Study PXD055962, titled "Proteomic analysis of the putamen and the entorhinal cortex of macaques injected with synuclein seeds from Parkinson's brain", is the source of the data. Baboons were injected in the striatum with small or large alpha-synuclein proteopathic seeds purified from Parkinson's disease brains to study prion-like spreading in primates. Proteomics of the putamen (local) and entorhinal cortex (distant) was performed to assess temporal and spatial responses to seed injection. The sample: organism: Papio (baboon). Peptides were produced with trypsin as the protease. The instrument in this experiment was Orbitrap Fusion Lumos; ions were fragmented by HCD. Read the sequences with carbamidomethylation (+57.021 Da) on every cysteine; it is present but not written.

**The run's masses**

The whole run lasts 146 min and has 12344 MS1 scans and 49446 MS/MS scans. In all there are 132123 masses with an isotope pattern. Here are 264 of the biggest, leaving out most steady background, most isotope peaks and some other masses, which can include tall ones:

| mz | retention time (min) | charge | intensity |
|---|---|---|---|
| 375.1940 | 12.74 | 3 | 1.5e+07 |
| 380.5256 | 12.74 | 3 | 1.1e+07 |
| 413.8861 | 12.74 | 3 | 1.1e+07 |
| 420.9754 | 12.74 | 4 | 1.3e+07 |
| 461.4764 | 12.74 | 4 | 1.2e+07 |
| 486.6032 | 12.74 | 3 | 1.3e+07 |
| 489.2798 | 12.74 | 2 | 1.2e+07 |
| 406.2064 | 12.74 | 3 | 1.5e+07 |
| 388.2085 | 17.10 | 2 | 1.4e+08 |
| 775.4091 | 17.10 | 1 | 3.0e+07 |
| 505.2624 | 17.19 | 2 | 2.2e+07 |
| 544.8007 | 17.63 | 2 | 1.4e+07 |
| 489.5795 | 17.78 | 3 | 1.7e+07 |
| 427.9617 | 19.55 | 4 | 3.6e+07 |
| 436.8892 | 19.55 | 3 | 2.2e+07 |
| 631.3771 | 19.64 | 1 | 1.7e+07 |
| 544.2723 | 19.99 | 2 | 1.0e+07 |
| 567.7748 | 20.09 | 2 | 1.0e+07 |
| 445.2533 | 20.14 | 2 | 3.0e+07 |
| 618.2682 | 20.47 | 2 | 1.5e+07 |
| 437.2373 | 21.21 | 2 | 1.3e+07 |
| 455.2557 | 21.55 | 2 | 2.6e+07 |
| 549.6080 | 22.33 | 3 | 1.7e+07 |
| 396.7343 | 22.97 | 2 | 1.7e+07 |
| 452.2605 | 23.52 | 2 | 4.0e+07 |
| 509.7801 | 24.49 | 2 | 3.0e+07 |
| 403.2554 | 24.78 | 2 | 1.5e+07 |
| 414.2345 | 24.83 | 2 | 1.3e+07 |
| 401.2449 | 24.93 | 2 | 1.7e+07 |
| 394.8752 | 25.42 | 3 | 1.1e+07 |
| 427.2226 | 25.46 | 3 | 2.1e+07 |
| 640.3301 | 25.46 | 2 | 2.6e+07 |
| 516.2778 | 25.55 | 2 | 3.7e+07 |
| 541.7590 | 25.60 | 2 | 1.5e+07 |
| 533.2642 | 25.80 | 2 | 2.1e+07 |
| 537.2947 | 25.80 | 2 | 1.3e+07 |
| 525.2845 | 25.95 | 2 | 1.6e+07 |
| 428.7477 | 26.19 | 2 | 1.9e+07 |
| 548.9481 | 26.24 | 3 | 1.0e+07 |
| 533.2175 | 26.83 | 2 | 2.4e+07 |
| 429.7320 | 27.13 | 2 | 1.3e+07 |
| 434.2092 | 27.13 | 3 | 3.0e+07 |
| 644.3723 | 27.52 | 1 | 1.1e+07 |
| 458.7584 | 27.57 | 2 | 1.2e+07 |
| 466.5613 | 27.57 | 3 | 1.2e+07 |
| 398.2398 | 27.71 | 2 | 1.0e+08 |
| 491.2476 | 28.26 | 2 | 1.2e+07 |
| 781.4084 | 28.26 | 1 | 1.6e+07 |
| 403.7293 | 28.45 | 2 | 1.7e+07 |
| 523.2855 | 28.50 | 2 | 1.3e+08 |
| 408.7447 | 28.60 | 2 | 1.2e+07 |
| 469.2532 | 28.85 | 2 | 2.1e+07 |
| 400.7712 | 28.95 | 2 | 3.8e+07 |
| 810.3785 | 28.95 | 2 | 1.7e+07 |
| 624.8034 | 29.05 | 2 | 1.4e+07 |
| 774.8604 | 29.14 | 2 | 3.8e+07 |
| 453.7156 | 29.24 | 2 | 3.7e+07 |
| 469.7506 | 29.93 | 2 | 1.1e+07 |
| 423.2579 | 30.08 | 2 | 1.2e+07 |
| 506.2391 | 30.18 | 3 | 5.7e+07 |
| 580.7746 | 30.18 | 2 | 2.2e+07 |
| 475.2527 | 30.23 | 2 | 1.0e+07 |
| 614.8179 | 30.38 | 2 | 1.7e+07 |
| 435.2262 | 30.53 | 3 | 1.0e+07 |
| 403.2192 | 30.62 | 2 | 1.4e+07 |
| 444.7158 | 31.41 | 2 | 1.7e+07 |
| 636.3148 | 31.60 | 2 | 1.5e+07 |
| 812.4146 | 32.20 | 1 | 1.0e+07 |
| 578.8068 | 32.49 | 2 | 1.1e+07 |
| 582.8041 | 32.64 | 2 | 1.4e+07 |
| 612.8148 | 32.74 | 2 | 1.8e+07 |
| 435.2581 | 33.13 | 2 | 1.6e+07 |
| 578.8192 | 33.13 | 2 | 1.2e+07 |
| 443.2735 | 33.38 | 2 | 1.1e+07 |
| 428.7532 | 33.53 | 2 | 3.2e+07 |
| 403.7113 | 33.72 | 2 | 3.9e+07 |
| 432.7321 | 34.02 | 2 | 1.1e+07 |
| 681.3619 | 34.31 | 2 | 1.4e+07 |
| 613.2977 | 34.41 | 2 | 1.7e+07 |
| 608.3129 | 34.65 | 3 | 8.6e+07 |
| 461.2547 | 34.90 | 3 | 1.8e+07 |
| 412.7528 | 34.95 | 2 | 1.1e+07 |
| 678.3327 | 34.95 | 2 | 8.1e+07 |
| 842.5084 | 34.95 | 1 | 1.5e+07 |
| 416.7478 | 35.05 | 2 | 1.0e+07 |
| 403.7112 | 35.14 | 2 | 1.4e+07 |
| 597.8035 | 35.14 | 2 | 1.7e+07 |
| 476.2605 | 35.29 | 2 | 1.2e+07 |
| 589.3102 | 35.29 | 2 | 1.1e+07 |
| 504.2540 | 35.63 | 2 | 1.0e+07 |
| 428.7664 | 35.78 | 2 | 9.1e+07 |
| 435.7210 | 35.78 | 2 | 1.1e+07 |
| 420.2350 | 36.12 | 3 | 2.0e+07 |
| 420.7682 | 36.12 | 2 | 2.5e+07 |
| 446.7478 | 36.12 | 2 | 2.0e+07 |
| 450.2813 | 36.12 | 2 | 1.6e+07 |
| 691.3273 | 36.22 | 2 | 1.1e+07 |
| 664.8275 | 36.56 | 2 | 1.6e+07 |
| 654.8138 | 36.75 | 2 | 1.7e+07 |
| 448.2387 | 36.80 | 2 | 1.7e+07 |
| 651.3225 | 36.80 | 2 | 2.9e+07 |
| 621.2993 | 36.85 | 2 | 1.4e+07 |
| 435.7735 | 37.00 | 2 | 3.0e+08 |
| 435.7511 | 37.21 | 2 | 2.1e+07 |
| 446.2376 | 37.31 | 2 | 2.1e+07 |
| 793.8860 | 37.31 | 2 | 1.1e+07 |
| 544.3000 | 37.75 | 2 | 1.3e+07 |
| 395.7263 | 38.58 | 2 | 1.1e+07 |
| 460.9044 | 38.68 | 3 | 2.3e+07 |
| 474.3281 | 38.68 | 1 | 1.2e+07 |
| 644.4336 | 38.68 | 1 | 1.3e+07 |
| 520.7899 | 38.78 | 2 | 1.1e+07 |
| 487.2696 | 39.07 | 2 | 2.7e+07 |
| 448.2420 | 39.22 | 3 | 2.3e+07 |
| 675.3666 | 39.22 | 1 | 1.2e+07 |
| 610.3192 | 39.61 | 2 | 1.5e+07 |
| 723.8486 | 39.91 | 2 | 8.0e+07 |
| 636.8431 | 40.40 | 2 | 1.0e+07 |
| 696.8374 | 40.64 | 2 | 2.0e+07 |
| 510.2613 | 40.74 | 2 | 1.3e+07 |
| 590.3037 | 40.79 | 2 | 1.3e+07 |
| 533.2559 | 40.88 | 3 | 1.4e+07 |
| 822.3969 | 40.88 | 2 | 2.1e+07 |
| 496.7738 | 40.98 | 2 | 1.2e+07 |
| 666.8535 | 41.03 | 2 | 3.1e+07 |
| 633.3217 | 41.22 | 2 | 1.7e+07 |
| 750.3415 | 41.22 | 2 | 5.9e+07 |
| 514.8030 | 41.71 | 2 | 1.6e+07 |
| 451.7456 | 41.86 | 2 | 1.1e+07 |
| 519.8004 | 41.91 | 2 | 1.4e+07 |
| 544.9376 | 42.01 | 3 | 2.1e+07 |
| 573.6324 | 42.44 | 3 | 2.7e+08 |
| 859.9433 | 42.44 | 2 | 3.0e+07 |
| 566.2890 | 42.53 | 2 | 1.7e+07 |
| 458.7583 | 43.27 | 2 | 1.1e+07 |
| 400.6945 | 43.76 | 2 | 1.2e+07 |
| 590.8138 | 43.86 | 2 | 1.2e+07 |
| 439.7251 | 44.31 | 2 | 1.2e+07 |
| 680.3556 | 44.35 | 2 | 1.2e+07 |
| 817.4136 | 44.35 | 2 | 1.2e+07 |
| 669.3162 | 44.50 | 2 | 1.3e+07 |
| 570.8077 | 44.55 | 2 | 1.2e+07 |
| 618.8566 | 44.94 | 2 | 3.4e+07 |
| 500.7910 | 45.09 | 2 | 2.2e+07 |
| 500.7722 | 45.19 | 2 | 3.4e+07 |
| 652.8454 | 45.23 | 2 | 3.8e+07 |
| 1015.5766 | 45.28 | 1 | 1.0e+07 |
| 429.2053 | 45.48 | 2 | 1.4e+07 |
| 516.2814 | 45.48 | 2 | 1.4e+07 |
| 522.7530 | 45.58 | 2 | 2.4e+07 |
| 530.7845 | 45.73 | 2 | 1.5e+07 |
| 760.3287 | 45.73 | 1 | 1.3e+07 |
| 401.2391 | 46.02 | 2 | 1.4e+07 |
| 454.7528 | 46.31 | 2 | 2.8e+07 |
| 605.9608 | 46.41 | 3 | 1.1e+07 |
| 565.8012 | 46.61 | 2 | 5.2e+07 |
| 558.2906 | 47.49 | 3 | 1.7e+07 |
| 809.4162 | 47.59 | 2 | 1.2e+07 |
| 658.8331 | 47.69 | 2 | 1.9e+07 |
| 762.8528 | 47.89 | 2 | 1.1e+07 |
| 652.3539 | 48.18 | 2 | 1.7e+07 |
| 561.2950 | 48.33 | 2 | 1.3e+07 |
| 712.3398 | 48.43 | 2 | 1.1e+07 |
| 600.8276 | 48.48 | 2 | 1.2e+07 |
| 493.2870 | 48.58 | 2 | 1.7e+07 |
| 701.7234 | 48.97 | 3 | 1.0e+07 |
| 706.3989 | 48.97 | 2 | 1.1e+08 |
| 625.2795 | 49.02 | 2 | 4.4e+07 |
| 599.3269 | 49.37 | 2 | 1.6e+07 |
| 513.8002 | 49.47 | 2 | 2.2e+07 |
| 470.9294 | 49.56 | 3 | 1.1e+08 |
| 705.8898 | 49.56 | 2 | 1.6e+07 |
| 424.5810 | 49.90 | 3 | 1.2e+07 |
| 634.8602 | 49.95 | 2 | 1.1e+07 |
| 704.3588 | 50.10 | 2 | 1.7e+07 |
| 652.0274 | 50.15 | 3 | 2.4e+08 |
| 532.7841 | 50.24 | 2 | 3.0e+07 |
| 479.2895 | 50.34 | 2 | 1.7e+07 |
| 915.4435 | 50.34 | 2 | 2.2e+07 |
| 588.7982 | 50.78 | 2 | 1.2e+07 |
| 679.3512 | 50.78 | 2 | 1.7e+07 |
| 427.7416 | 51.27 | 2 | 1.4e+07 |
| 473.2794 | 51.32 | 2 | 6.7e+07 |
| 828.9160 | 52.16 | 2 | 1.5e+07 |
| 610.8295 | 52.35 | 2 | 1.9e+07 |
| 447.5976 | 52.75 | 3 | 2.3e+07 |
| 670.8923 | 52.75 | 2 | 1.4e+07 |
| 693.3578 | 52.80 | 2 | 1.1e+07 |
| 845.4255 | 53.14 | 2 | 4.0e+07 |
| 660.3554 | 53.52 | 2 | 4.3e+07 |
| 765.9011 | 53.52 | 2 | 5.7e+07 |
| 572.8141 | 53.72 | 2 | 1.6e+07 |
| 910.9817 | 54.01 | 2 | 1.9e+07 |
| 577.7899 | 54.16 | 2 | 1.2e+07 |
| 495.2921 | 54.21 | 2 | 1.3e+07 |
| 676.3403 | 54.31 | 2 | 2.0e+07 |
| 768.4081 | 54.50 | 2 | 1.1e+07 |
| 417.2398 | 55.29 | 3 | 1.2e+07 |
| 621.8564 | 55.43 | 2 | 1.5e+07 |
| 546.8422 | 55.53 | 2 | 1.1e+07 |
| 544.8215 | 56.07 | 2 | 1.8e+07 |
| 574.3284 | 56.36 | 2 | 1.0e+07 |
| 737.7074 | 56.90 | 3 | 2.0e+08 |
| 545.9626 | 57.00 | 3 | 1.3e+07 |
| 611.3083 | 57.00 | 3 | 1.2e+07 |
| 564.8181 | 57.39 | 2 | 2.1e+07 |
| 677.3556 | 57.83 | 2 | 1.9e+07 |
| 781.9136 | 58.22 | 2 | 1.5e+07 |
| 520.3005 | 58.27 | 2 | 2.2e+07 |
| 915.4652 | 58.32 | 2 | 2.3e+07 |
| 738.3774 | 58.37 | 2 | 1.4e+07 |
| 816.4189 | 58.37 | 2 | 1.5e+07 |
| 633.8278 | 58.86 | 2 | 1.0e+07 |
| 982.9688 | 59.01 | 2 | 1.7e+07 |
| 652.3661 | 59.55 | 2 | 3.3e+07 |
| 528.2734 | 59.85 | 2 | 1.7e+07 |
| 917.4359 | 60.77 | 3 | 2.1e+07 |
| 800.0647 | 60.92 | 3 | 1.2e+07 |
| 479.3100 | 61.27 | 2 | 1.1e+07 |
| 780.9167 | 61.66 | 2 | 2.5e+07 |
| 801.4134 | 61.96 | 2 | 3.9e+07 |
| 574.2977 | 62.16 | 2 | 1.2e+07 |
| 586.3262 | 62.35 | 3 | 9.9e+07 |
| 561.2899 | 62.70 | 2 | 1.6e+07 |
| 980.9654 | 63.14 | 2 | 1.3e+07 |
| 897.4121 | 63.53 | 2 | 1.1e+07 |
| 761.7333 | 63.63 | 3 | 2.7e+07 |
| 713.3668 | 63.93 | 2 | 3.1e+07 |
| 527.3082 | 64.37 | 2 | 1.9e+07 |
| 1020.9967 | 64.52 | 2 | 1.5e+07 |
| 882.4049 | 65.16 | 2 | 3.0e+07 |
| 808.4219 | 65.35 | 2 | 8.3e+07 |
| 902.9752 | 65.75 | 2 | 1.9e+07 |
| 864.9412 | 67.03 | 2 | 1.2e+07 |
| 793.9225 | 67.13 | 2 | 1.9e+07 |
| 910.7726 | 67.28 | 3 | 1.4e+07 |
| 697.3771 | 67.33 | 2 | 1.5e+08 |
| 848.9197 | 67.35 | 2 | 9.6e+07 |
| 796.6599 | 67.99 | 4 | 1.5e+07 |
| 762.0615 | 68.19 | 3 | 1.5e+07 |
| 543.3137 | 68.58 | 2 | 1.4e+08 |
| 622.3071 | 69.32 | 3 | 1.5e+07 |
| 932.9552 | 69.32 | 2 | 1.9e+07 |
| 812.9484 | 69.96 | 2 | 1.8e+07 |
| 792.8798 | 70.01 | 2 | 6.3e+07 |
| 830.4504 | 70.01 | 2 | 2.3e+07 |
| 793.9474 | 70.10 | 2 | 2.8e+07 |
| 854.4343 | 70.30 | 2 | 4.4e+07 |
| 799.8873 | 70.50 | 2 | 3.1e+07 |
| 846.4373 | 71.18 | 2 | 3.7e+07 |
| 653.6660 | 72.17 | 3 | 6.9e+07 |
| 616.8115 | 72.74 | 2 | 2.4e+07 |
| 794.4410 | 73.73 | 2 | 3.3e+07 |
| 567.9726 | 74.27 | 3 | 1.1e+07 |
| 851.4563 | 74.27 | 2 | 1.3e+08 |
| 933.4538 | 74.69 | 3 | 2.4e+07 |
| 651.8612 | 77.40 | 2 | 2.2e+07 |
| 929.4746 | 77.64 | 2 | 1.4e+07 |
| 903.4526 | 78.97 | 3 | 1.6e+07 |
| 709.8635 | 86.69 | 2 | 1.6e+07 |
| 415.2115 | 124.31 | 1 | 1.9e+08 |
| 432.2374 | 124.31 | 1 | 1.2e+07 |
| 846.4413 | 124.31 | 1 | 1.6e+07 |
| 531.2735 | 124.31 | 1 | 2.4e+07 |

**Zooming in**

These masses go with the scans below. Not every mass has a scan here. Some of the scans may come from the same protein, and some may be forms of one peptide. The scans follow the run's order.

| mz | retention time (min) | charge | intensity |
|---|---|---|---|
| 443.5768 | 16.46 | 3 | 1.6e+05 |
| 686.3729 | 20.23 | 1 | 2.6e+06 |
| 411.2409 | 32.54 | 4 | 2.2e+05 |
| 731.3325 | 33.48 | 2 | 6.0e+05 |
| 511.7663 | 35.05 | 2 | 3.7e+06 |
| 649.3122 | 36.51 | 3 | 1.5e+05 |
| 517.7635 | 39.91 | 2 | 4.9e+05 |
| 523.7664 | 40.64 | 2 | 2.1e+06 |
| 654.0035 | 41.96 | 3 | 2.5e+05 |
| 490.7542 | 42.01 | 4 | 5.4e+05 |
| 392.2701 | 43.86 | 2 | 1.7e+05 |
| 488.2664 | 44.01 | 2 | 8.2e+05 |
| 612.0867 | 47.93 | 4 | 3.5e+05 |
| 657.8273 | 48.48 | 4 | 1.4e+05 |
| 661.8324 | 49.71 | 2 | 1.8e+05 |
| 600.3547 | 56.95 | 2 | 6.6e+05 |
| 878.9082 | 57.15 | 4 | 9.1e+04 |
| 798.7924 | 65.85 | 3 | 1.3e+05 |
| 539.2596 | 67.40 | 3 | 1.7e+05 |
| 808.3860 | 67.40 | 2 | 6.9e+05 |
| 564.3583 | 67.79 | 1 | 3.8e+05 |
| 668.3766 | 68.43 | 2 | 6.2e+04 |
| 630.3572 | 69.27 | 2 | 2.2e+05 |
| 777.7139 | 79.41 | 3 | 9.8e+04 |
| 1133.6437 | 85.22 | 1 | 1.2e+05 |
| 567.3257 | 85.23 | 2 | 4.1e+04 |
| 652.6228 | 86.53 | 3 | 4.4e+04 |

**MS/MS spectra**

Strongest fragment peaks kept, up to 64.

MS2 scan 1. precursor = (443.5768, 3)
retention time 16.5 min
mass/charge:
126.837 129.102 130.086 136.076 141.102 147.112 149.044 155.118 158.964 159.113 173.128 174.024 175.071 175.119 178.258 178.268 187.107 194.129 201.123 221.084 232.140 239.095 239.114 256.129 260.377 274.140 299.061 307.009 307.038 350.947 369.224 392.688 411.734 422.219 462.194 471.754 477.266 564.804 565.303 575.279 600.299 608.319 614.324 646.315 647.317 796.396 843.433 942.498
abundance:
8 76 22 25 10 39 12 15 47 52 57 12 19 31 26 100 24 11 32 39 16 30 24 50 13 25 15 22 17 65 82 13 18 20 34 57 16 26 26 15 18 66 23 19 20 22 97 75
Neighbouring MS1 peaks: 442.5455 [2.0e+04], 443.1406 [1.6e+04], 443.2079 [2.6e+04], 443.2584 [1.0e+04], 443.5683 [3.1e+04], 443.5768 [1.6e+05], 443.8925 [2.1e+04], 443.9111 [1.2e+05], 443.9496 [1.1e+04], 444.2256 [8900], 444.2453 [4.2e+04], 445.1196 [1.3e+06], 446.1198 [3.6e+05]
Peak annotations:
147.112 y1
477.266 y4
614.324 y5
843.433 y7
422.219 y7(2+)
942.498 y8
471.754 y8(2+)
564.804 y10(2+)
608.319 y11(2+)
201.123 b2
129.102 y1-H2O
130.086 y1-NH3
173.128 a2
256.129 internal SSV-H2O
274.140 internal SSV
565.303 y10(2+) isotope
Candidate sequences:
1. LSSVVTQHDSKK (prob. 99%)
From: Tyrosine--tRNA ligase (YARS1, A0A096N3E1, Papio anubis)

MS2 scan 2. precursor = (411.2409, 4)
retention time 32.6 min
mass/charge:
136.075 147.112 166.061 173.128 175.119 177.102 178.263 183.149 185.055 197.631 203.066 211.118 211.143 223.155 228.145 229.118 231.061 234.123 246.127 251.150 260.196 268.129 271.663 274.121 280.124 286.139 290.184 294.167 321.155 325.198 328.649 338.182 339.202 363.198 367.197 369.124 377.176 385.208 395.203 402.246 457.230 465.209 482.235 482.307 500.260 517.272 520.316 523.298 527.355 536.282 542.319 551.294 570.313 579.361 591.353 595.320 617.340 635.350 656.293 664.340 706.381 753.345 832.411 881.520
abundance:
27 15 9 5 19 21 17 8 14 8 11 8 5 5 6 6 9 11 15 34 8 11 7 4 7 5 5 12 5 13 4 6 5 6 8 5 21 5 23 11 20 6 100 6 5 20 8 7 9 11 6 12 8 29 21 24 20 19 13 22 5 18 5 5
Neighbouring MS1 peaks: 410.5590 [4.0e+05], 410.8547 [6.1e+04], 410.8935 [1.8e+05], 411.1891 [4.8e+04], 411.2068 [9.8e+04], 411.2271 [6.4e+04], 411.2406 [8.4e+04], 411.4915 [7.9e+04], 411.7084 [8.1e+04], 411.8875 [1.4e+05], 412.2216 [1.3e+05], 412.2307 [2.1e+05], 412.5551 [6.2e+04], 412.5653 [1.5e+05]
Peak annotations:
175.119 y1
482.307 y4
579.361 y5
290.184 y5(2+)
881.520 y8
228.145 b2
325.198 b3
551.294 b5
211.118 b2-NH3
523.298 a5
Candidate sequences:
1. ARPPEPLSSKPPLPR (prob. 90%)
From: CRACD like (CRACDL, A0A8I5MZT9, Papio anubis)
Another precursor seems to contribute: IHPTSVISGYR, charge 3, m/z 410.56; its peaks: b2 251.150, y2 338.182, y3 395.203, y4 482.235, b5 536.282, y5 595.320, b6 635.350

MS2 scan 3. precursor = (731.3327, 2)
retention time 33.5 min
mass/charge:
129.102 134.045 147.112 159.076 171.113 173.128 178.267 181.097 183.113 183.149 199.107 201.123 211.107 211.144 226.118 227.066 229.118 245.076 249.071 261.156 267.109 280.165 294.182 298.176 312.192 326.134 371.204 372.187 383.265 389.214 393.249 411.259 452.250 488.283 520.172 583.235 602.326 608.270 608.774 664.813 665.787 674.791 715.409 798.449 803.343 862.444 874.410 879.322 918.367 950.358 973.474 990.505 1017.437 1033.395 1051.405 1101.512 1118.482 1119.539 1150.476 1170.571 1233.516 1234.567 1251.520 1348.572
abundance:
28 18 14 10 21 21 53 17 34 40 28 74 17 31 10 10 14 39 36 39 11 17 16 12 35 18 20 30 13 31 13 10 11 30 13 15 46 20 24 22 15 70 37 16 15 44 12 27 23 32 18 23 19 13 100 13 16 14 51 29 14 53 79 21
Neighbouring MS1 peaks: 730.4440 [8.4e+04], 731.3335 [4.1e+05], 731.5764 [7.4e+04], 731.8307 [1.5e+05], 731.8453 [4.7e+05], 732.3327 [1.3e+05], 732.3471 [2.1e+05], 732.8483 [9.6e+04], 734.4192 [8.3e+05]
Peak annotations:
134.045 y1
249.071 y2
879.322 y7
950.358 y8
1051.405 y9
1150.476 y10
1251.520 y11
1348.572 y12
674.791 y12(2+)
211.144 b2
312.192 b3
411.259 b4
664.813 b12(2+)
1033.395 y9-H2O
1233.516 y11-H2O
665.787 y12-H2O(2+)
294.182 b3-H2O
393.249 b4-H2O
183.149 a2
383.265 a4
280.165 internal PTV-H2O
298.176 internal PTV
Candidate sequences:
1. LPTVTAKEDEEDD (prob. 99%)
From: A-type potassium channel modulatory protein DPP6 (DPP6, A0A2I3LJ98, Papio anubis)
Another precursor seems to contribute: EVDEQM[Oxidation]LNVQNK, charge 2, m/z 731.85; its peaks: y1 147.112, b2 229.118, y2 261.156, y3 389.214, y4 488.283, y5 602.326, y6 715.409, y7 862.444, y8 990.505, y9 1119.539, y10 1234.567

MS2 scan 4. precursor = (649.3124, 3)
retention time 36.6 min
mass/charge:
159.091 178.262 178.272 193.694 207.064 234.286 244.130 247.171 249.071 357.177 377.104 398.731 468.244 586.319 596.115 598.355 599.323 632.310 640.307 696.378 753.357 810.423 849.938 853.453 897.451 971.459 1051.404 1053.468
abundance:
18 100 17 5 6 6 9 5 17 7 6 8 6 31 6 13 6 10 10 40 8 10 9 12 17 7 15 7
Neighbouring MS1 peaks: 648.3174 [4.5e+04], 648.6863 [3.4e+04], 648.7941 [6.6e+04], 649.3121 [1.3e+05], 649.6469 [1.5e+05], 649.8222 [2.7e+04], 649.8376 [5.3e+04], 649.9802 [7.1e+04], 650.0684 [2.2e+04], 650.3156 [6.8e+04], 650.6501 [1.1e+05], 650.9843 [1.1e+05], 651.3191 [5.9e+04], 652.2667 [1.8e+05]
Peak annotations:
249.071 y2
1051.404 y9
357.177 b3
598.355 b5
398.731 b7(2+)
468.244 b4-NH3
Candidate sequences:
1. IQDKLPTVTAKEDEEDD (prob. 90%)
From: A-type potassium channel modulatory protein DPP6 (DPP6, A0A2I3LJ98, Papio anubis)
Another precursor seems to contribute: ITWSNPPAQGAR, charge 2, m/z 649.34; its peaks: y6 599.323, y7 696.378, y8 810.423, y9 897.451

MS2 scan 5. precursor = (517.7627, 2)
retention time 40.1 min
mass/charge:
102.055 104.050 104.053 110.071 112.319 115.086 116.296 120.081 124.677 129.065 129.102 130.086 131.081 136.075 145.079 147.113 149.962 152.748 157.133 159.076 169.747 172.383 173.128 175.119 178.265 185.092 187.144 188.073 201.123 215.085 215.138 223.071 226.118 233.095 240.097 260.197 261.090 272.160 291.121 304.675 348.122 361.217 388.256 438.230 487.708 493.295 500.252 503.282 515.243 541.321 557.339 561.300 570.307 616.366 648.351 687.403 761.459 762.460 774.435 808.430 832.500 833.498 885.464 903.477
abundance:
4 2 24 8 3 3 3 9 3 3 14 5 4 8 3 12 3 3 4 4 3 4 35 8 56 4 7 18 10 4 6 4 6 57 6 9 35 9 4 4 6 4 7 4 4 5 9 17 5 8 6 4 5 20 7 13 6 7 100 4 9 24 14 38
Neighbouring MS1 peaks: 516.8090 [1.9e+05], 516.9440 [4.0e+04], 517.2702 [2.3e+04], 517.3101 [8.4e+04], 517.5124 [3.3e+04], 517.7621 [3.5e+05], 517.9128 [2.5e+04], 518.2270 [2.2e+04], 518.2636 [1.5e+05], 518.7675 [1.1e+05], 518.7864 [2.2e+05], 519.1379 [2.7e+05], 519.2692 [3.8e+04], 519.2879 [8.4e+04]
Peak annotations:
147.113 y1
260.197 y2
388.256 y3
503.282 y4
616.366 y5
687.403 y6
774.435 y7
903.477 y8
261.090 b2
348.122 b3
129.102 y1-H2O
130.086 y1-NH3
885.464 y8-H2O
233.095 a2
131.081 internal SA-CO
159.076 internal SA
272.160 internal SAL
102.055 immonium E
104.053 immonium M
Candidate sequences:
1. MESALDQLK (prob. 99%)
From: Transaldolase (TALDO1, A0A096N709, Papio anubis)

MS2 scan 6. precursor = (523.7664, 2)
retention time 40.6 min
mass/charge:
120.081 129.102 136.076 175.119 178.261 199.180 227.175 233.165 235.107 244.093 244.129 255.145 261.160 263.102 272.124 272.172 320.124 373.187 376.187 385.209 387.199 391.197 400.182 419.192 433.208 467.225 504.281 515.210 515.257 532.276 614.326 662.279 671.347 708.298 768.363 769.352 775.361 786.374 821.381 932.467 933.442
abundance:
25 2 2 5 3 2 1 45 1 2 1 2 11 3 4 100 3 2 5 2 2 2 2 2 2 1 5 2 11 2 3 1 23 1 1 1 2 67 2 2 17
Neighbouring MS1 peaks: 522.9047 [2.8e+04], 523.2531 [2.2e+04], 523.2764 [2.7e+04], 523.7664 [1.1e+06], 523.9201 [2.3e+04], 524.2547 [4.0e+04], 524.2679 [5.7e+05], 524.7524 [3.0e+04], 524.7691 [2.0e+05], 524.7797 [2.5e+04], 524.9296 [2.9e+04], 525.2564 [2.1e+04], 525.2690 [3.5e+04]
Peak annotations:
175.119 y1
272.172 y2
387.199 y3
515.257 y4
614.326 y5
671.347 y6
786.374 y7
933.442 y8
467.225 y8(2+)
261.160 b2
376.187 b3
433.208 b4
532.276 b5
775.361 b7
255.145 y2-NH3
768.363 y7-H2O
769.352 y7-NH3
233.165 a2
504.281 a5
235.107 internal FD-CO
244.093 internal QD
263.102 internal FD
272.124 internal DGV
320.124 internal FDG
400.182 internal DGVQ
419.192 internal FDGV
120.081 immonium F
Candidate sequences:
1. LFDGVQDPR (prob. 99%)
From: Membrane-associated progesterone receptor component 1 (PGRMC1, A0A2I3LMB6, Papio anubis)

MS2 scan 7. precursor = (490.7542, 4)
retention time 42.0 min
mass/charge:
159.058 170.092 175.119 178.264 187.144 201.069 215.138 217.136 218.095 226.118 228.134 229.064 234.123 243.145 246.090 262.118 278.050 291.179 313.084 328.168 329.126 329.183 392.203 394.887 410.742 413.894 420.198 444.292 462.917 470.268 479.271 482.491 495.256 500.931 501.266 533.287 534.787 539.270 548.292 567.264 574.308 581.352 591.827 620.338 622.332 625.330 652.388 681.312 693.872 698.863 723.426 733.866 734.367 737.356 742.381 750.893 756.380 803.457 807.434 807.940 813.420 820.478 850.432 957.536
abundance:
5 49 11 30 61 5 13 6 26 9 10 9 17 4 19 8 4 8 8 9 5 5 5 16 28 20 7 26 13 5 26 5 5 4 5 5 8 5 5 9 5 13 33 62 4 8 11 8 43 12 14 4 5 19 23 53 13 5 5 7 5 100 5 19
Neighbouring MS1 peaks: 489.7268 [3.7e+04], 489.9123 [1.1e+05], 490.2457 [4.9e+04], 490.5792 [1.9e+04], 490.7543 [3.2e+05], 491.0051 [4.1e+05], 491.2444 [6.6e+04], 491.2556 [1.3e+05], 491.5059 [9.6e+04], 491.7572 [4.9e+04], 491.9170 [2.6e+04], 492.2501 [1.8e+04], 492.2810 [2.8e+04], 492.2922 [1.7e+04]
Peak annotations:
175.119 y1
444.292 y4
581.352 y5
291.179 y5(2+)
652.388 y6
723.426 y7
820.478 y8
410.742 y8(2+)
957.536 y9
479.271 y9(2+)
591.827 y11(2+)
394.887 y11(3+)
620.338 y12(2+)
413.894 y12(3+)
693.872 y13(2+)
462.917 y13(3+)
750.893 y14(2+)
500.931 y14(3+)
807.434 y15(2+)
246.090 b2
803.457 y8-NH3
534.787 y10-NH3(2+)
742.381 y14-NH3(2+)
229.064 b2-NH3
329.126 b3-H2O
218.095 a2
187.144 internal TL-CO
215.138 internal TL
226.118 internal PQ
228.134 internal LN
234.123 internal NF-CO
262.118 internal NF
329.183 internal TLN
420.198 internal GPQH
501.266 y14(3+) isotope
807.940 y15(2+) isotope
Candidate sequences:
1. NMTLNFGPQHPAAHGVLR (prob. 99%)
From: NADH dehydrogenase [ubiquinone] iron-sulfur protein 2, mitochondrial (NDUFS2, A0A096NQK6, Papio anubis)

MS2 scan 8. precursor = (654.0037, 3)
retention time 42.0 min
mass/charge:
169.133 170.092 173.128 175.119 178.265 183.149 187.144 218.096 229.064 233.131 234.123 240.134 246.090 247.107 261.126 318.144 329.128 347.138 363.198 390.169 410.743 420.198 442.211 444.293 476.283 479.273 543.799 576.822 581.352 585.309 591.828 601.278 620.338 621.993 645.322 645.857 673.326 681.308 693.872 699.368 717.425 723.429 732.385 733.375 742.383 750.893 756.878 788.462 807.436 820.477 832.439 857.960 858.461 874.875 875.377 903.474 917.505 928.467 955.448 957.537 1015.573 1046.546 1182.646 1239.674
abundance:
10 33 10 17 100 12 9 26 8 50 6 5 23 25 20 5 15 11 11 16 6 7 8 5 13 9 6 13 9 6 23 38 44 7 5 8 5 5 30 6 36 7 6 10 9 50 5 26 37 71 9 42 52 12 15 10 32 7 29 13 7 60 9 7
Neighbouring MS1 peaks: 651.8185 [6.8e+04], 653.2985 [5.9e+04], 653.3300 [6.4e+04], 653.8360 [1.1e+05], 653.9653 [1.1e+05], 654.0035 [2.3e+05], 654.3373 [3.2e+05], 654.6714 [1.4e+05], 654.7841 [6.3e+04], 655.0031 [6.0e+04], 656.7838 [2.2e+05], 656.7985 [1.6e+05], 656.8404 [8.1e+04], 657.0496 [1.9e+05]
Same neutral mass as scan 7, in a different charge state and at about the same time. Shared peaks include scan 7's y8(2+), y9, y9(2+), y11(2+), y12(2+), y13(2+), y14(2+) and y15(2+).
Peak annotations:
175.119 y1
444.293 y4
581.352 y5
723.429 y7
820.477 y8
410.743 y8(2+)
957.537 y9
479.273 y9(2+)
1182.646 y11
591.828 y11(2+)
1239.674 y12
620.338 y12(2+)
693.872 y13(2+)
750.893 y14(2+)
807.436 y15(2+)
857.960 y16(2+)
246.090 b2
347.138 b3
742.383 y14-NH3(2+)
229.064 b2-NH3
329.128 b3-H2O
442.211 b4-H2O
218.096 a2
240.134 internal PAA
420.198 internal GPQH
858.461 y16(2+) isotope
Candidate sequences:
1. NMTLNFGPQHPAAHGVLR (prob. 99%)
From: NADH dehydrogenase [ubiquinone] iron-sulfur protein 2, mitochondrial (NDUFS2, A0A096NQK6, Papio anubis)

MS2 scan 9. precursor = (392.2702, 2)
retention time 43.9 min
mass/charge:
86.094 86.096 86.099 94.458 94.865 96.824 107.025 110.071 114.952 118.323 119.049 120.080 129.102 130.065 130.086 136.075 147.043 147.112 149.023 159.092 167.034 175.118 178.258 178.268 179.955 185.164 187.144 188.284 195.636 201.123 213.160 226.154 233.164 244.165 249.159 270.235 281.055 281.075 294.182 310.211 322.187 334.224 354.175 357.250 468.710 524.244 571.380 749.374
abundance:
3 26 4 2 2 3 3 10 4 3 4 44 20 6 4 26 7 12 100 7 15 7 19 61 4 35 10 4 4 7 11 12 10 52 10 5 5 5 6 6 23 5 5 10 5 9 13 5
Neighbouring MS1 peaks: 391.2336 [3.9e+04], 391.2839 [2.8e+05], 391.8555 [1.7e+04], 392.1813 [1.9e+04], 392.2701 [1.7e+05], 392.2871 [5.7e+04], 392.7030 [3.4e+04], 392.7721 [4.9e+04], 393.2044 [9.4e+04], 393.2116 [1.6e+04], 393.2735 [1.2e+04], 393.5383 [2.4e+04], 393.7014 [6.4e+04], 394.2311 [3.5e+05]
Peak annotations:
147.112 y1
244.165 y2
357.250 y3
571.380 y5
213.160 b2
129.102 y1-H2O
130.086 y1-NH3
226.154 y2-H2O
334.224 y6-NH3(2+)
185.164 a2
86.096 immonium L/I
Candidate sequences:
1. VLTIIPK (prob. 90%)
From: Armadillo repeat-containing protein 10 (ARMC10, A0A096MZP9, Papio anubis)

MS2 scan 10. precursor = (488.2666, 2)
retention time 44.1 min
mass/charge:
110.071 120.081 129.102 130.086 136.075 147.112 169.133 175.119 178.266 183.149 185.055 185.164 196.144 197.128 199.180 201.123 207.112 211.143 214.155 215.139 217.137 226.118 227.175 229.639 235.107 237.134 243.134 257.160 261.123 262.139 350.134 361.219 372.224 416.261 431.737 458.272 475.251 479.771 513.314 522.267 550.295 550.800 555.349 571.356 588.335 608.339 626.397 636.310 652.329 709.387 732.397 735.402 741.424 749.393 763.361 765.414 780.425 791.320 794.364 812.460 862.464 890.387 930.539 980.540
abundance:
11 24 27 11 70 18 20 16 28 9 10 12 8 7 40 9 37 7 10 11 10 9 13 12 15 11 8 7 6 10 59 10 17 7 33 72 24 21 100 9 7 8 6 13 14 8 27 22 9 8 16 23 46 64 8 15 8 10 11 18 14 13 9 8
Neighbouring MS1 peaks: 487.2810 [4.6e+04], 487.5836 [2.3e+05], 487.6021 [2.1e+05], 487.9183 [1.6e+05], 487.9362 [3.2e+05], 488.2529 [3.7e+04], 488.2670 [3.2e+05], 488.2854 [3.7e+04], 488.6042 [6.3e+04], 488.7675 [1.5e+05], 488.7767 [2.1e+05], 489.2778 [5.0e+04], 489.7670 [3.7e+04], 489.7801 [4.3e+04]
Peak annotations:
175.119 y1
416.261 y4
513.314 y5
257.160 y5(2+)
626.397 y6
741.424 y7
812.460 y8
235.107 b2
350.134 b3
207.112 a2
136.075 immonium Y
Candidate sequences:
1. YADLPGIAR (prob. 99%)
From: Dynactin subunit 2 (DCTN2, A0A096NXM8, Papio anubis)

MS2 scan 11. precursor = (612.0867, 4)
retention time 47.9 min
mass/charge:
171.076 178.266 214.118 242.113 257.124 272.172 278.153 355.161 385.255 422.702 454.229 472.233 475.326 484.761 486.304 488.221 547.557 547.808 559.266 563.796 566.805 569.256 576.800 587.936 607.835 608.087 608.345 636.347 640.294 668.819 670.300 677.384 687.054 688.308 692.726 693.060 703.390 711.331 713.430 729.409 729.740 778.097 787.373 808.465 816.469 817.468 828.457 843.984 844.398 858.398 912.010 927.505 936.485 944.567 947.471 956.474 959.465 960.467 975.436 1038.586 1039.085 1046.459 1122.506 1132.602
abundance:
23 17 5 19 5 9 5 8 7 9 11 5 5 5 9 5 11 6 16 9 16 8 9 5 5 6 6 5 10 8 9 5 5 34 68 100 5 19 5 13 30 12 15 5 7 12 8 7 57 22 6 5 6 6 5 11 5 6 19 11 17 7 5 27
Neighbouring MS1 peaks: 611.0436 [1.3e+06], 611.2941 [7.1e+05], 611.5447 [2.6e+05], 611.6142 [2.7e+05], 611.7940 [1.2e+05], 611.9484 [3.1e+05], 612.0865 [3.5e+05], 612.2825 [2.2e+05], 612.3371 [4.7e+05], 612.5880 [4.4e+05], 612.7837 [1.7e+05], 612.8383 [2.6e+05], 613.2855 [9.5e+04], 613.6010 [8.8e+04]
Peak annotations:
475.326 y4
677.384 y6
936.485 y8
1132.602 y10
566.805 y10(2+)
912.010 y16(2+)
608.345 y16(3+)
1038.586 y19(2+)
692.726 y19(3+)
778.097 y22(3+)
171.076 b2
242.113 b3
214.118 a3
607.835 parent-NH3(4+)
257.124 internal GAQ
608.087 parent-NH3(4+) isotope
693.060 y19(3+) isotope
1039.085 y19(2+) isotope
Candidate sequences:
1. [Acetyl]-AGAQPGVHALQLKPVCVSDSLKK (prob. 90%)
From: 1-phosphatidylinositol 4,5-bisphosphate phosphodiesterase (PLCB1, A0A096NVH5, Papio anubis)
Another precursor seems to contribute: APQEVDAFMGVESGHMK, charge 3, m/z 611.61; its peaks: y2 278.153, y4 472.233, y5 559.266, b6 640.294, y6 688.308, b7 711.331, y7 787.373, y8 844.398, b8 858.398, y9 975.436, b10 1046.459, y10 1122.506

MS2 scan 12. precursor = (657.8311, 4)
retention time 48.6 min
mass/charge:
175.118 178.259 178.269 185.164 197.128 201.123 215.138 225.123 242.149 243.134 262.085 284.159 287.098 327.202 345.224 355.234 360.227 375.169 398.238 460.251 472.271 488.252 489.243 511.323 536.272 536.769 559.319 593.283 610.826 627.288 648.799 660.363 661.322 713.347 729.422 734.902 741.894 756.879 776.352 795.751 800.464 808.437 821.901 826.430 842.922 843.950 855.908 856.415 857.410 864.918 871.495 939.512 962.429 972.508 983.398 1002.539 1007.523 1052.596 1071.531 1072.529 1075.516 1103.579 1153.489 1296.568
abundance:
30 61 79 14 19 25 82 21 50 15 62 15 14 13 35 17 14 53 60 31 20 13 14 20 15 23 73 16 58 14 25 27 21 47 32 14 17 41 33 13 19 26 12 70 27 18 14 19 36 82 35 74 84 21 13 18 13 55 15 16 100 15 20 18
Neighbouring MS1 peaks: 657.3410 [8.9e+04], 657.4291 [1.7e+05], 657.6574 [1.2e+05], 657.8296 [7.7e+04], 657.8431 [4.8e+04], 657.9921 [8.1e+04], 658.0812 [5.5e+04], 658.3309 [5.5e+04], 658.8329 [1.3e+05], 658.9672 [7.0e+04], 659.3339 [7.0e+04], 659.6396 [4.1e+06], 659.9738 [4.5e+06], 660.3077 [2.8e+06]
Peak annotations:
175.118 y1
345.224 y3
460.251 y4
559.319 y5
729.422 y7
800.464 y8
871.495 y9
1002.539 y10
1103.579 y11
756.879 y15(2+)
864.918 y17(2+)
855.908 y17-H2O(2+)
856.415 y17-NH3(2+)
593.283 b12-NH3(2+)
242.149 internal AAV
375.169 internal TMAA
Candidate sequences:
1. AAAEVSKELSESQGHTMAAAVVDGIR picked at isotope +1 (prob. 90%)
From: A-kinase anchoring protein 12 (AKAP12, A0A2I3LMR5, Papio anubis)

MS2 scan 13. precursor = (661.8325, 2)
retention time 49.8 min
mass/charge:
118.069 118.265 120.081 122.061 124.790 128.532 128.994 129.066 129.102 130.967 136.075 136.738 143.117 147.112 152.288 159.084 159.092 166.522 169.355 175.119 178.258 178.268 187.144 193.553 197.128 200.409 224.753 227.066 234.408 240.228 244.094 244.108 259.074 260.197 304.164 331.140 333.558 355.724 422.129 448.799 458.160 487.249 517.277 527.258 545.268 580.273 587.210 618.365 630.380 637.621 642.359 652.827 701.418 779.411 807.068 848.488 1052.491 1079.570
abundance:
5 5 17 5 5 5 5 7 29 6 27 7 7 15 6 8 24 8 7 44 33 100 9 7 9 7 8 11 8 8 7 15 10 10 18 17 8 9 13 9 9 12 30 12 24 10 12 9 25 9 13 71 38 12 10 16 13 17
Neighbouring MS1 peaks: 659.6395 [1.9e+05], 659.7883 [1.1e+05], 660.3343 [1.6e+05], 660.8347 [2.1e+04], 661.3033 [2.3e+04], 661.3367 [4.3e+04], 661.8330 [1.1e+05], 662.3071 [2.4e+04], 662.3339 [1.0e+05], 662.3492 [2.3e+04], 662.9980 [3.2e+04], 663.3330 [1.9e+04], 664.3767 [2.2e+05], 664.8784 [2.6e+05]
Peak annotations:
147.112 y1
260.197 y2
630.380 y5
701.418 y6
848.488 y7
1079.570 y10
244.094 b2
129.102 y1-H2O
227.066 b2-NH3
652.827 parent-H2O(2+)
120.081 immonium F
Candidate sequences:
1. QDGSSFALEQLK (prob. 99%)
From: 3-hydroxyisobutyryl-CoA hydrolase (HIBCH, A0A8I5R046, Papio anubis)

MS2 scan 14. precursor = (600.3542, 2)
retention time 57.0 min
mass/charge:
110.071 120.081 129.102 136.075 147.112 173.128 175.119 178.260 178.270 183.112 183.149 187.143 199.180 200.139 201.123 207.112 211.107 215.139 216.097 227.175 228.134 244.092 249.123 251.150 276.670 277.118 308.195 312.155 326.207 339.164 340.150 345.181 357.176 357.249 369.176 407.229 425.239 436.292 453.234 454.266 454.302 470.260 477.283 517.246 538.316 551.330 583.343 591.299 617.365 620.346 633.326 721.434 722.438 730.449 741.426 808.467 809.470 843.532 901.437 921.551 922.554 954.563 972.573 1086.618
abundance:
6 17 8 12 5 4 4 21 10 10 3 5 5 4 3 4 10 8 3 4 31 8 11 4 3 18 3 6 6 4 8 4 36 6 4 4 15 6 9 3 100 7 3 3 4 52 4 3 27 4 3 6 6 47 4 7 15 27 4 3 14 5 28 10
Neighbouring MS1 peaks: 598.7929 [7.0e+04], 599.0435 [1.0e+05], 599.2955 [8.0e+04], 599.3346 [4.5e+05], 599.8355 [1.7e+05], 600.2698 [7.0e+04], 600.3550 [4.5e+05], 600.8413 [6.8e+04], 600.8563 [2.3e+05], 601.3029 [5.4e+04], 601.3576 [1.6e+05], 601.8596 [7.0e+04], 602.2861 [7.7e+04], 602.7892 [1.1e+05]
Peak annotations:
147.112 y1
357.249 y3
454.302 y4
617.365 y5
730.449 y6
843.532 y7
972.573 y8
1086.618 y9
228.134 b2
357.176 b3
470.260 b4
583.343 b5
129.102 y1-H2O
436.292 y4-H2O
954.563 y8-H2O
211.107 b2-NH3
339.164 b3-H2O
340.150 b3-NH3
453.234 b4-NH3
200.139 a2
199.180 internal IL-CO
216.097 internal NE-CO
227.175 internal IL
244.092 internal NE
308.195 internal PPL
136.075 immonium Y
Candidate sequences:
1. LNEILYPPLK (prob. 99%)
From: 1-phosphatidylinositol 4,5-bisphosphate phosphodiesterase (PLCB1, A0A096NVH5, Papio anubis)

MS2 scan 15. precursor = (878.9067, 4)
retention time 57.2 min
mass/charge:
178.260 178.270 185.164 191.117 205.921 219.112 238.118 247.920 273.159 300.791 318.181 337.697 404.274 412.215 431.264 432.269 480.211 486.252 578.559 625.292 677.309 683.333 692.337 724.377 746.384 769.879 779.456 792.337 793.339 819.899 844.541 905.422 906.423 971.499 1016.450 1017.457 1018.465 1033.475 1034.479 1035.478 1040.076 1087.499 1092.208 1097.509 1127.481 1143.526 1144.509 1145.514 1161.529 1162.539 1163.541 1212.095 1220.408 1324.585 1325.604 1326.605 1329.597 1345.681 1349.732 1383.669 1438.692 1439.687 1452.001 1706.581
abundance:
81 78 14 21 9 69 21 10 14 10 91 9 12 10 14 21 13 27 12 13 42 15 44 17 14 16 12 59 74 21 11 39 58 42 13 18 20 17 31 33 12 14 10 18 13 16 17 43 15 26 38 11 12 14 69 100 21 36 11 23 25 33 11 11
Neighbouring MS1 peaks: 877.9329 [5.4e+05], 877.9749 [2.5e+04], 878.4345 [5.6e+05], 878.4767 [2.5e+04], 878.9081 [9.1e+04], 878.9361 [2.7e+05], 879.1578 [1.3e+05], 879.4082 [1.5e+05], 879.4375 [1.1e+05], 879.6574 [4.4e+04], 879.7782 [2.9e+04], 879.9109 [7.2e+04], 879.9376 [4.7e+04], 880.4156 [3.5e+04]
Peak annotations:
746.384 y7
971.499 y10
486.252 y10(2+)
1383.669 y16
692.337 y16(2+)
819.899 y19(2+)
1035.478 y24(2+)
683.333 y16-H2O(2+)
480.211 b5-H2O
Candidate sequences:
1. [Acetyl]-AEPSAATQSPSISSSSSGAEPSAPGGGGSPGACPALGTK (prob. 60%)
From: Reticulon (RTN3, A0A2I3LIZ9, Papio anubis), if the peptide is right

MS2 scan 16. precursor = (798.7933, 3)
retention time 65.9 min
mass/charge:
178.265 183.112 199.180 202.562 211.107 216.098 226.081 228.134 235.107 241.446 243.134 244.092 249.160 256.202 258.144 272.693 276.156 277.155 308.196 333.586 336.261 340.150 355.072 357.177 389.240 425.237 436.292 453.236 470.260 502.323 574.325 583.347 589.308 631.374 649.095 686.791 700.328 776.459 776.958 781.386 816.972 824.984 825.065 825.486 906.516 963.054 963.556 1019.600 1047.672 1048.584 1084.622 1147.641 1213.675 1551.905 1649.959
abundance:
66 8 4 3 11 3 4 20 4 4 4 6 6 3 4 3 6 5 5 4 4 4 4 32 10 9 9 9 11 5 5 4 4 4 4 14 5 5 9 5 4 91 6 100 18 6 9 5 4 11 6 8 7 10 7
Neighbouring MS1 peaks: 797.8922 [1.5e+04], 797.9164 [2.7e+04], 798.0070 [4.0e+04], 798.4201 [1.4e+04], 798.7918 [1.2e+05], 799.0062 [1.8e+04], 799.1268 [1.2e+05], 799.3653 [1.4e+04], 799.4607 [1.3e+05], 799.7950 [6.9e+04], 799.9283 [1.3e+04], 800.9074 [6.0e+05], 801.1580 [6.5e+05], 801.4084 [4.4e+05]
Against scan 14, the neutral mass is about 1194.66 Da heavier. Shared peaks include that scan's b2, b3, b4 and b5. Shifted by that mass: that scan's y3 to 1551.905 (y13 here).
Peak annotations:
276.156 y2
389.240 y3
502.323 y4
1213.675 y10
1551.905 y13
776.459 y13(2+)
824.984 y14(2+)
906.516 y15(2+)
963.054 y16(2+)
1019.600 y17(2+)
228.134 b2
357.177 b3
470.260 b4
583.347 b5
258.144 y2-H2O
211.107 b2-NH3
340.150 b3-NH3
453.236 b4-NH3
216.098 internal NE-CO
226.081 internal NE-H2O
243.134 internal EI
244.092 internal NE
249.160 internal LY-CO
277.155 internal LY
308.196 internal PPL
436.292 internal PPLK
776.958 y13(2+) isotope
825.486 y14(2+) isotope
963.556 y16(2+) isotope
Candidate sequences:
1. LNEILYPPLKQEQVQVLIEK (prob. 99%)
From: 1-phosphatidylinositol 4,5-bisphosphate phosphodiesterase (PLCB1, A0A096NVH5, Papio anubis)

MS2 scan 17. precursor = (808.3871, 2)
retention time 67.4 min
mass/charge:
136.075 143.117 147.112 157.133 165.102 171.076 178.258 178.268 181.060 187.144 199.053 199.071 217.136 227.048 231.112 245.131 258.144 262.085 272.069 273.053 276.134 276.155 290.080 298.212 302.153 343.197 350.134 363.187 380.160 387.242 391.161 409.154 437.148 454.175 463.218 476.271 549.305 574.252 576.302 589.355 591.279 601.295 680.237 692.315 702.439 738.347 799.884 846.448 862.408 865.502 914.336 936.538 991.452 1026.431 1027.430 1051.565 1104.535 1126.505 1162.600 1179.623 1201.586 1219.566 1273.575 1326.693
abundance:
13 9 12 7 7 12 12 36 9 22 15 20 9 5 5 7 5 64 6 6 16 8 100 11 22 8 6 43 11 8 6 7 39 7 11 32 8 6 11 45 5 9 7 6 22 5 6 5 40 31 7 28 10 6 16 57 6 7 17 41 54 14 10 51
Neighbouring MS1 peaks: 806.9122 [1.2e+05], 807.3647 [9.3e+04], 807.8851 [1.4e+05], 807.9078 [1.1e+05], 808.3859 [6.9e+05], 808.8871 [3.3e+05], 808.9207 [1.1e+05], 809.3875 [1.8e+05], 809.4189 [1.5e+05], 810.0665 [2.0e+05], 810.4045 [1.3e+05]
Peak annotations:
147.112 y1
276.155 y2
363.187 y3
476.271 y4
589.355 y5
702.439 y6
865.502 y7
936.538 y8
1051.565 y9
1179.623 y10
1326.693 y11
290.080 b2
437.148 b3
680.237 b5
914.336 b7
258.144 y2-H2O
1162.600 y10-NH3
272.069 b2-H2O
262.085 a2
409.154 a3
276.134 internal FQ
350.134 internal DAY
391.161 internal FQD
463.218 internal DAYI
136.075 immonium Y
Candidate sequences:
1. CEFQDAYILLSEK (prob. 99%)
From: 60 kDa heat shock protein, mitochondrial (A0A2I3MCE5, Papio anubis)
Another precursor seems to contribute: AILVDLEPGTMDSVR, charge 2, m/z 808.42; its peaks: b3 298.212, y8 862.408, y9 991.452, y10 1104.535, y11 1219.566

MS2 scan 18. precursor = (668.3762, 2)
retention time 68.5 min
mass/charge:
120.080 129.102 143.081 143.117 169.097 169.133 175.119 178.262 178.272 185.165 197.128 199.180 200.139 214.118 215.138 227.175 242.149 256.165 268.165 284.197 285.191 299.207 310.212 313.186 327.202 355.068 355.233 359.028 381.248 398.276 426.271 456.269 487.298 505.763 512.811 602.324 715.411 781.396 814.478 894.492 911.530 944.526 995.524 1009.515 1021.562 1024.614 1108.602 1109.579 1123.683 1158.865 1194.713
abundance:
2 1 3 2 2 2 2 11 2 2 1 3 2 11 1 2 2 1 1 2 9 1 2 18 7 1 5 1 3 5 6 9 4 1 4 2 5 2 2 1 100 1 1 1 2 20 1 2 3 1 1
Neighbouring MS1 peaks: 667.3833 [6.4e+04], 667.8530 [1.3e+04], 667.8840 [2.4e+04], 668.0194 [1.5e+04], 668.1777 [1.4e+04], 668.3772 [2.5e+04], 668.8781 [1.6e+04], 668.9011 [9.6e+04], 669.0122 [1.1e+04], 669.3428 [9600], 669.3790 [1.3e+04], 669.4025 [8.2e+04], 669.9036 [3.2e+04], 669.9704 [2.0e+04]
Peak annotations:
175.119 y1
781.396 y6
894.492 y7
995.524 y8
1109.579 y9
227.175 b2
199.180 a2
120.080 immonium F
Candidate sequences:
1. LLNTLTFNMIR (prob. 90%)
From: 3-hydroxyisobutyryl-CoA hydrolase (HIBCH, A0A8I5R046, Papio anubis)
Another precursor seems to contribute: AAAVLPVLDLAQR, charge 2, m/z 668.90; its peaks: b2 143.081, b3 214.118, b4 313.186, b5 426.271, y4 487.298, y5 602.324, y6 715.411, y7 814.478, y8 911.530, y9 1024.614, y10 1123.683, y11 1194.713

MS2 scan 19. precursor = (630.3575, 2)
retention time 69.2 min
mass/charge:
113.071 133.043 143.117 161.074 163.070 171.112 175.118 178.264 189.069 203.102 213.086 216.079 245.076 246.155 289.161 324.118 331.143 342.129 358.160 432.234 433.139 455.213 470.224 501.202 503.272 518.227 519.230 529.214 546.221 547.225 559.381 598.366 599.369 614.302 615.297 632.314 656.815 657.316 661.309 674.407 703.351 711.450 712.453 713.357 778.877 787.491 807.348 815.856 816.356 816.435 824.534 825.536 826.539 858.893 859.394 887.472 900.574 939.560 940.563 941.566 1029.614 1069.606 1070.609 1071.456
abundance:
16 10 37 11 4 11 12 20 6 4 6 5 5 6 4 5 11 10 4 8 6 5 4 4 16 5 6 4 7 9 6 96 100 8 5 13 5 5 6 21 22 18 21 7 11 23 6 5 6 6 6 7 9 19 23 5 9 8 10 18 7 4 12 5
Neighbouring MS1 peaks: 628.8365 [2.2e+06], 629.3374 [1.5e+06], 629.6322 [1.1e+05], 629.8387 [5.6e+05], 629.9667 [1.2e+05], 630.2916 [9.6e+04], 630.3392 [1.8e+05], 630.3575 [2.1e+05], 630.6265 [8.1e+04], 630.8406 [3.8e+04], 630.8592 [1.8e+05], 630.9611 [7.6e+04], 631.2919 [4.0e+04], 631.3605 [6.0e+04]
Peak annotations:
559.381 y5
674.407 y6
787.491 y7
900.574 y8
1029.614 y9
213.086 b2-H2O
342.129 b3-H2O
455.213 b4-H2O
203.102 a2
Candidate sequences:
1. ETELLDLSLVK (prob. 90%)
From: 1-phosphatidylinositol 4,5-bisphosphate phosphodiesterase (PLCB1, A0A096NVH5, Papio anubis)
Another precursor seems to contribute: GMEDLIPLVNR, charge 2, m/z 628.84; its peaks: y1 175.118, b2 189.069, y2 289.161, b4 433.139, b5 546.221, y5 598.366, y6 711.450, y7 824.534, y8 939.560

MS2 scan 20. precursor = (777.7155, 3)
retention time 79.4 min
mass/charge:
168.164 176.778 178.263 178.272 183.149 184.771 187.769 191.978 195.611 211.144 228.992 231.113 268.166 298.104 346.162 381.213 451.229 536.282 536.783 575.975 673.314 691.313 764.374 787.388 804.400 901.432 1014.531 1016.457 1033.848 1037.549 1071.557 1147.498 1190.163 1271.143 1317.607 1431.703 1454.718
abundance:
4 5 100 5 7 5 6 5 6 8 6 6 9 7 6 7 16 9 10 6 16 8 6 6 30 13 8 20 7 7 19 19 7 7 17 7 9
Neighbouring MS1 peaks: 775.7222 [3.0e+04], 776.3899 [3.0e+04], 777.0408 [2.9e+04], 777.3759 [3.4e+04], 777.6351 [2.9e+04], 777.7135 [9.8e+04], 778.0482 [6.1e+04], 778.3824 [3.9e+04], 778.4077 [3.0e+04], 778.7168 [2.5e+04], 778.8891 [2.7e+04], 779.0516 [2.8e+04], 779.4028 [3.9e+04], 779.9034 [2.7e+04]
Peak annotations:
381.213 y3
673.314 y5
901.432 y7
1016.457 y8
1147.498 y9
1317.607 y11
764.374 y13(2+)
691.313 b7
346.162 b7(2+)
804.400 b8
451.229 b9(2+)
1014.531 b10
1071.557 b11
536.282 b11(2+)
183.149 internal LP-CO
211.144 internal LP
268.166 internal PLG
536.783 b11(2+) isotope
Candidate sequences:
1. PGGVHQDLPLGLMDDIYEFSK (prob. 99%)
From: NADH dehydrogenase [ubiquinone] iron-sulfur protein 2, mitochondrial (NDUFS2, A0A096NQK6, Papio anubis)

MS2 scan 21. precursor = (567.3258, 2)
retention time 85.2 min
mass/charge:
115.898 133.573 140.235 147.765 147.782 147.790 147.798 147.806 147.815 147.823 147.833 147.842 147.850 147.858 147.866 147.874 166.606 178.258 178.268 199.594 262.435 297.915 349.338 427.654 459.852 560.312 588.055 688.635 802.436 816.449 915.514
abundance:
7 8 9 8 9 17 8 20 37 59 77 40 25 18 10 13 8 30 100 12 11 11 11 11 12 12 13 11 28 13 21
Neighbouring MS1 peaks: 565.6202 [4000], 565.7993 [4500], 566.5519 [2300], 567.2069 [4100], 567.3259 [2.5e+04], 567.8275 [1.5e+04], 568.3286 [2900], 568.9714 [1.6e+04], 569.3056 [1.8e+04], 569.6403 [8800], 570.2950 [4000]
Peak annotations:
560.312 b5
802.436 b7
915.514 b8
Candidate sequences:
1. VPVTYLELLS (prob. 90%)
From: Endophilin-B2 (SH3GLB2, A0A2I3MLD9, Papio anubis)

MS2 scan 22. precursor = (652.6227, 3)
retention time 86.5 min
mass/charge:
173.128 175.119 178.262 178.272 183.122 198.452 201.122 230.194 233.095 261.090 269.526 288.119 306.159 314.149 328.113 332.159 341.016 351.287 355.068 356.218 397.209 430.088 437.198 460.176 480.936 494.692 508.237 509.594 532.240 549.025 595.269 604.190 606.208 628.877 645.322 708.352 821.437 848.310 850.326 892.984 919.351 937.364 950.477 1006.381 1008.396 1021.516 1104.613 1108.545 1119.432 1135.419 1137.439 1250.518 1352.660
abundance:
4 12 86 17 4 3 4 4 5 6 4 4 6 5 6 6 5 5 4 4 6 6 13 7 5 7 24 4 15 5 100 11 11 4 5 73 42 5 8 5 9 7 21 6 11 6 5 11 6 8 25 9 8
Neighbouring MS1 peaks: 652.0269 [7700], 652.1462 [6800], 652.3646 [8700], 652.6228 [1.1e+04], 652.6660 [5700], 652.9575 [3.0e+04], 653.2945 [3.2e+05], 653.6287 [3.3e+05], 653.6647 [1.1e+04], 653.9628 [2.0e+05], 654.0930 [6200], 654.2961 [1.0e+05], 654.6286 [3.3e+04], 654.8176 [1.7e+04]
Peak annotations:
175.119 y1
306.159 y2
437.198 y3
508.237 y4
595.269 y5
708.352 y6
821.437 y7
950.477 y8
1021.516 y9
1108.545 y10
1352.660 y12
604.190 b5
848.310 b7
1006.381 b9
1135.419 b10
173.128 internal LS-CO
201.122 internal LS
288.119 internal SAE
314.149 internal PFS-H2O
328.113 internal ED[Dehydrated]T
332.159 internal PFS
356.218 internal ELL
532.240 internal PFSAE
645.322 internal PFSAEL
Candidate sequences:
1. M[Oxidation]ED[Dehydrated]TEPFSAELLSAMMR (prob. 35%)
2. M[Oxidation]E[Dehydrated]DTEPFSAELLSAMMR (prob. 20%)
3. M[Oxidation]EDTE[Dehydrated]PFSAELLSAMMR (prob. 20%)
4. M[Oxidation]EDT[Dehydrated]EPFSAELLSAMMR (prob. 15%)
The fragments leave the site open.
From: Guanine nucleotide-binding protein G(o) subunit alpha (A0A2I3MEU8, Papio anubis)

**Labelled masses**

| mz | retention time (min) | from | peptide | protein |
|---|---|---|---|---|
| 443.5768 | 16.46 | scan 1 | LSSVVTQHDSKK | YARS1 |
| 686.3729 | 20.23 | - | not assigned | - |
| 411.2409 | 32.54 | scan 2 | ARPPEPLSSKPPLPR | CRACDL |
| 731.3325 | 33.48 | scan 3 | LPTVTAKEDEEDD | DPP6 |
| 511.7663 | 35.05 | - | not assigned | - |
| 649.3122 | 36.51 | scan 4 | IQDKLPTVTAKEDEEDD | DPP6 |
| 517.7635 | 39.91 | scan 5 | MESALDQLK | TALDO1 |
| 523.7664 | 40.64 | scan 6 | LFDGVQDPR | PGRMC1 |
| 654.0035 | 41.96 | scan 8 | NMTLNFGPQHPAAHGVLR | NDUFS2 |
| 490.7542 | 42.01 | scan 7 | NMTLNFGPQHPAAHGVLR | NDUFS2 |
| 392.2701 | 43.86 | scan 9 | VLTIIPK | ARMC10 |
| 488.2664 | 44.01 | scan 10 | YADLPGIAR | DCTN2 |
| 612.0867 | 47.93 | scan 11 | [Acetyl]-AGAQPGVHALQLKPVCVSDSLKK | PLCB1 |
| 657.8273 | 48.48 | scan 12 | AAAEVSKELSESQGHTMAAAVVDGIR picked at isotope +1 | AKAP12 |
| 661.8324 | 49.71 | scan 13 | QDGSSFALEQLK | HIBCH |
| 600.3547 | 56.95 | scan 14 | LNEILYPPLK | PLCB1 |
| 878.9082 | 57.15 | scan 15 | [Acetyl]-AEPSAATQSPSISSSSSGAEPSAPGGGGSPGACPALGTK (uncertain) | RTN3, if the peptide is right |
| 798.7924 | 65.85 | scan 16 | LNEILYPPLKQEQVQVLIEK | PLCB1 |
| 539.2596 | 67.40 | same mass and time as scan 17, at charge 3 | CEFQDAYILLSEK | 60 kDa heat shock protein, mitochondrial (A0A2I3MCE5) |
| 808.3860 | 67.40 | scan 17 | CEFQDAYILLSEK | 60 kDa heat shock protein, mitochondrial (A0A2I3MCE5) |
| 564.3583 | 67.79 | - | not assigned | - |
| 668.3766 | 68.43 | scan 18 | LLNTLTFNMIR | HIBCH |
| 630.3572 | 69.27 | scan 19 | ETELLDLSLVK | PLCB1 |
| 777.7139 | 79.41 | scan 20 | PGGVHQDLPLGLMDDIYEFSK | NDUFS2 |
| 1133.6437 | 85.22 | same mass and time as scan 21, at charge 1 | VPVTYLELLS | SH3GLB2 |
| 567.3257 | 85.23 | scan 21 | VPVTYLELLS | SH3GLB2 |
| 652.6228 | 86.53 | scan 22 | M[Oxidation]ED[Dehydrated]TEPFSAELLSAMMR (site uncertain) | Guanine nucleotide-binding protein G(o) subunit alpha (A0A2I3MEU8) |

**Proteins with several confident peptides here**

- Scans 3 and 4: 2 peptides of A-type potassium channel modulatory protein DPP6 (DPP6, A0A2I3LJ98, Papio anubis). These scans cover residues 787-803 of its 803 residues.
- Scans 7, 8 and 20: 2 peptides of NADH dehydrogenase [ubiquinone] iron-sulfur protein 2, mitochondrial (NDUFS2, A0A096NQK6, Papio anubis). These scans cover residues 79-96 and 229-249 of its 463 residues.
- Scans 11, 14, 16 and 19: 4 peptides of 1-phosphatidylinositol 4,5-bisphosphate phosphodiesterase (PLCB1, A0A096NVH5, Papio anubis). These scans cover residues 2-24, 60-70 and 258-277 of its 1216 residues.
- Scans 13 and 18: 2 peptides of 3-hydroxyisobutyryl-CoA hydrolase (HIBCH, A0A8I5R046, Papio anubis). These scans cover residues 56-66 and 286-297 of its 386 residues.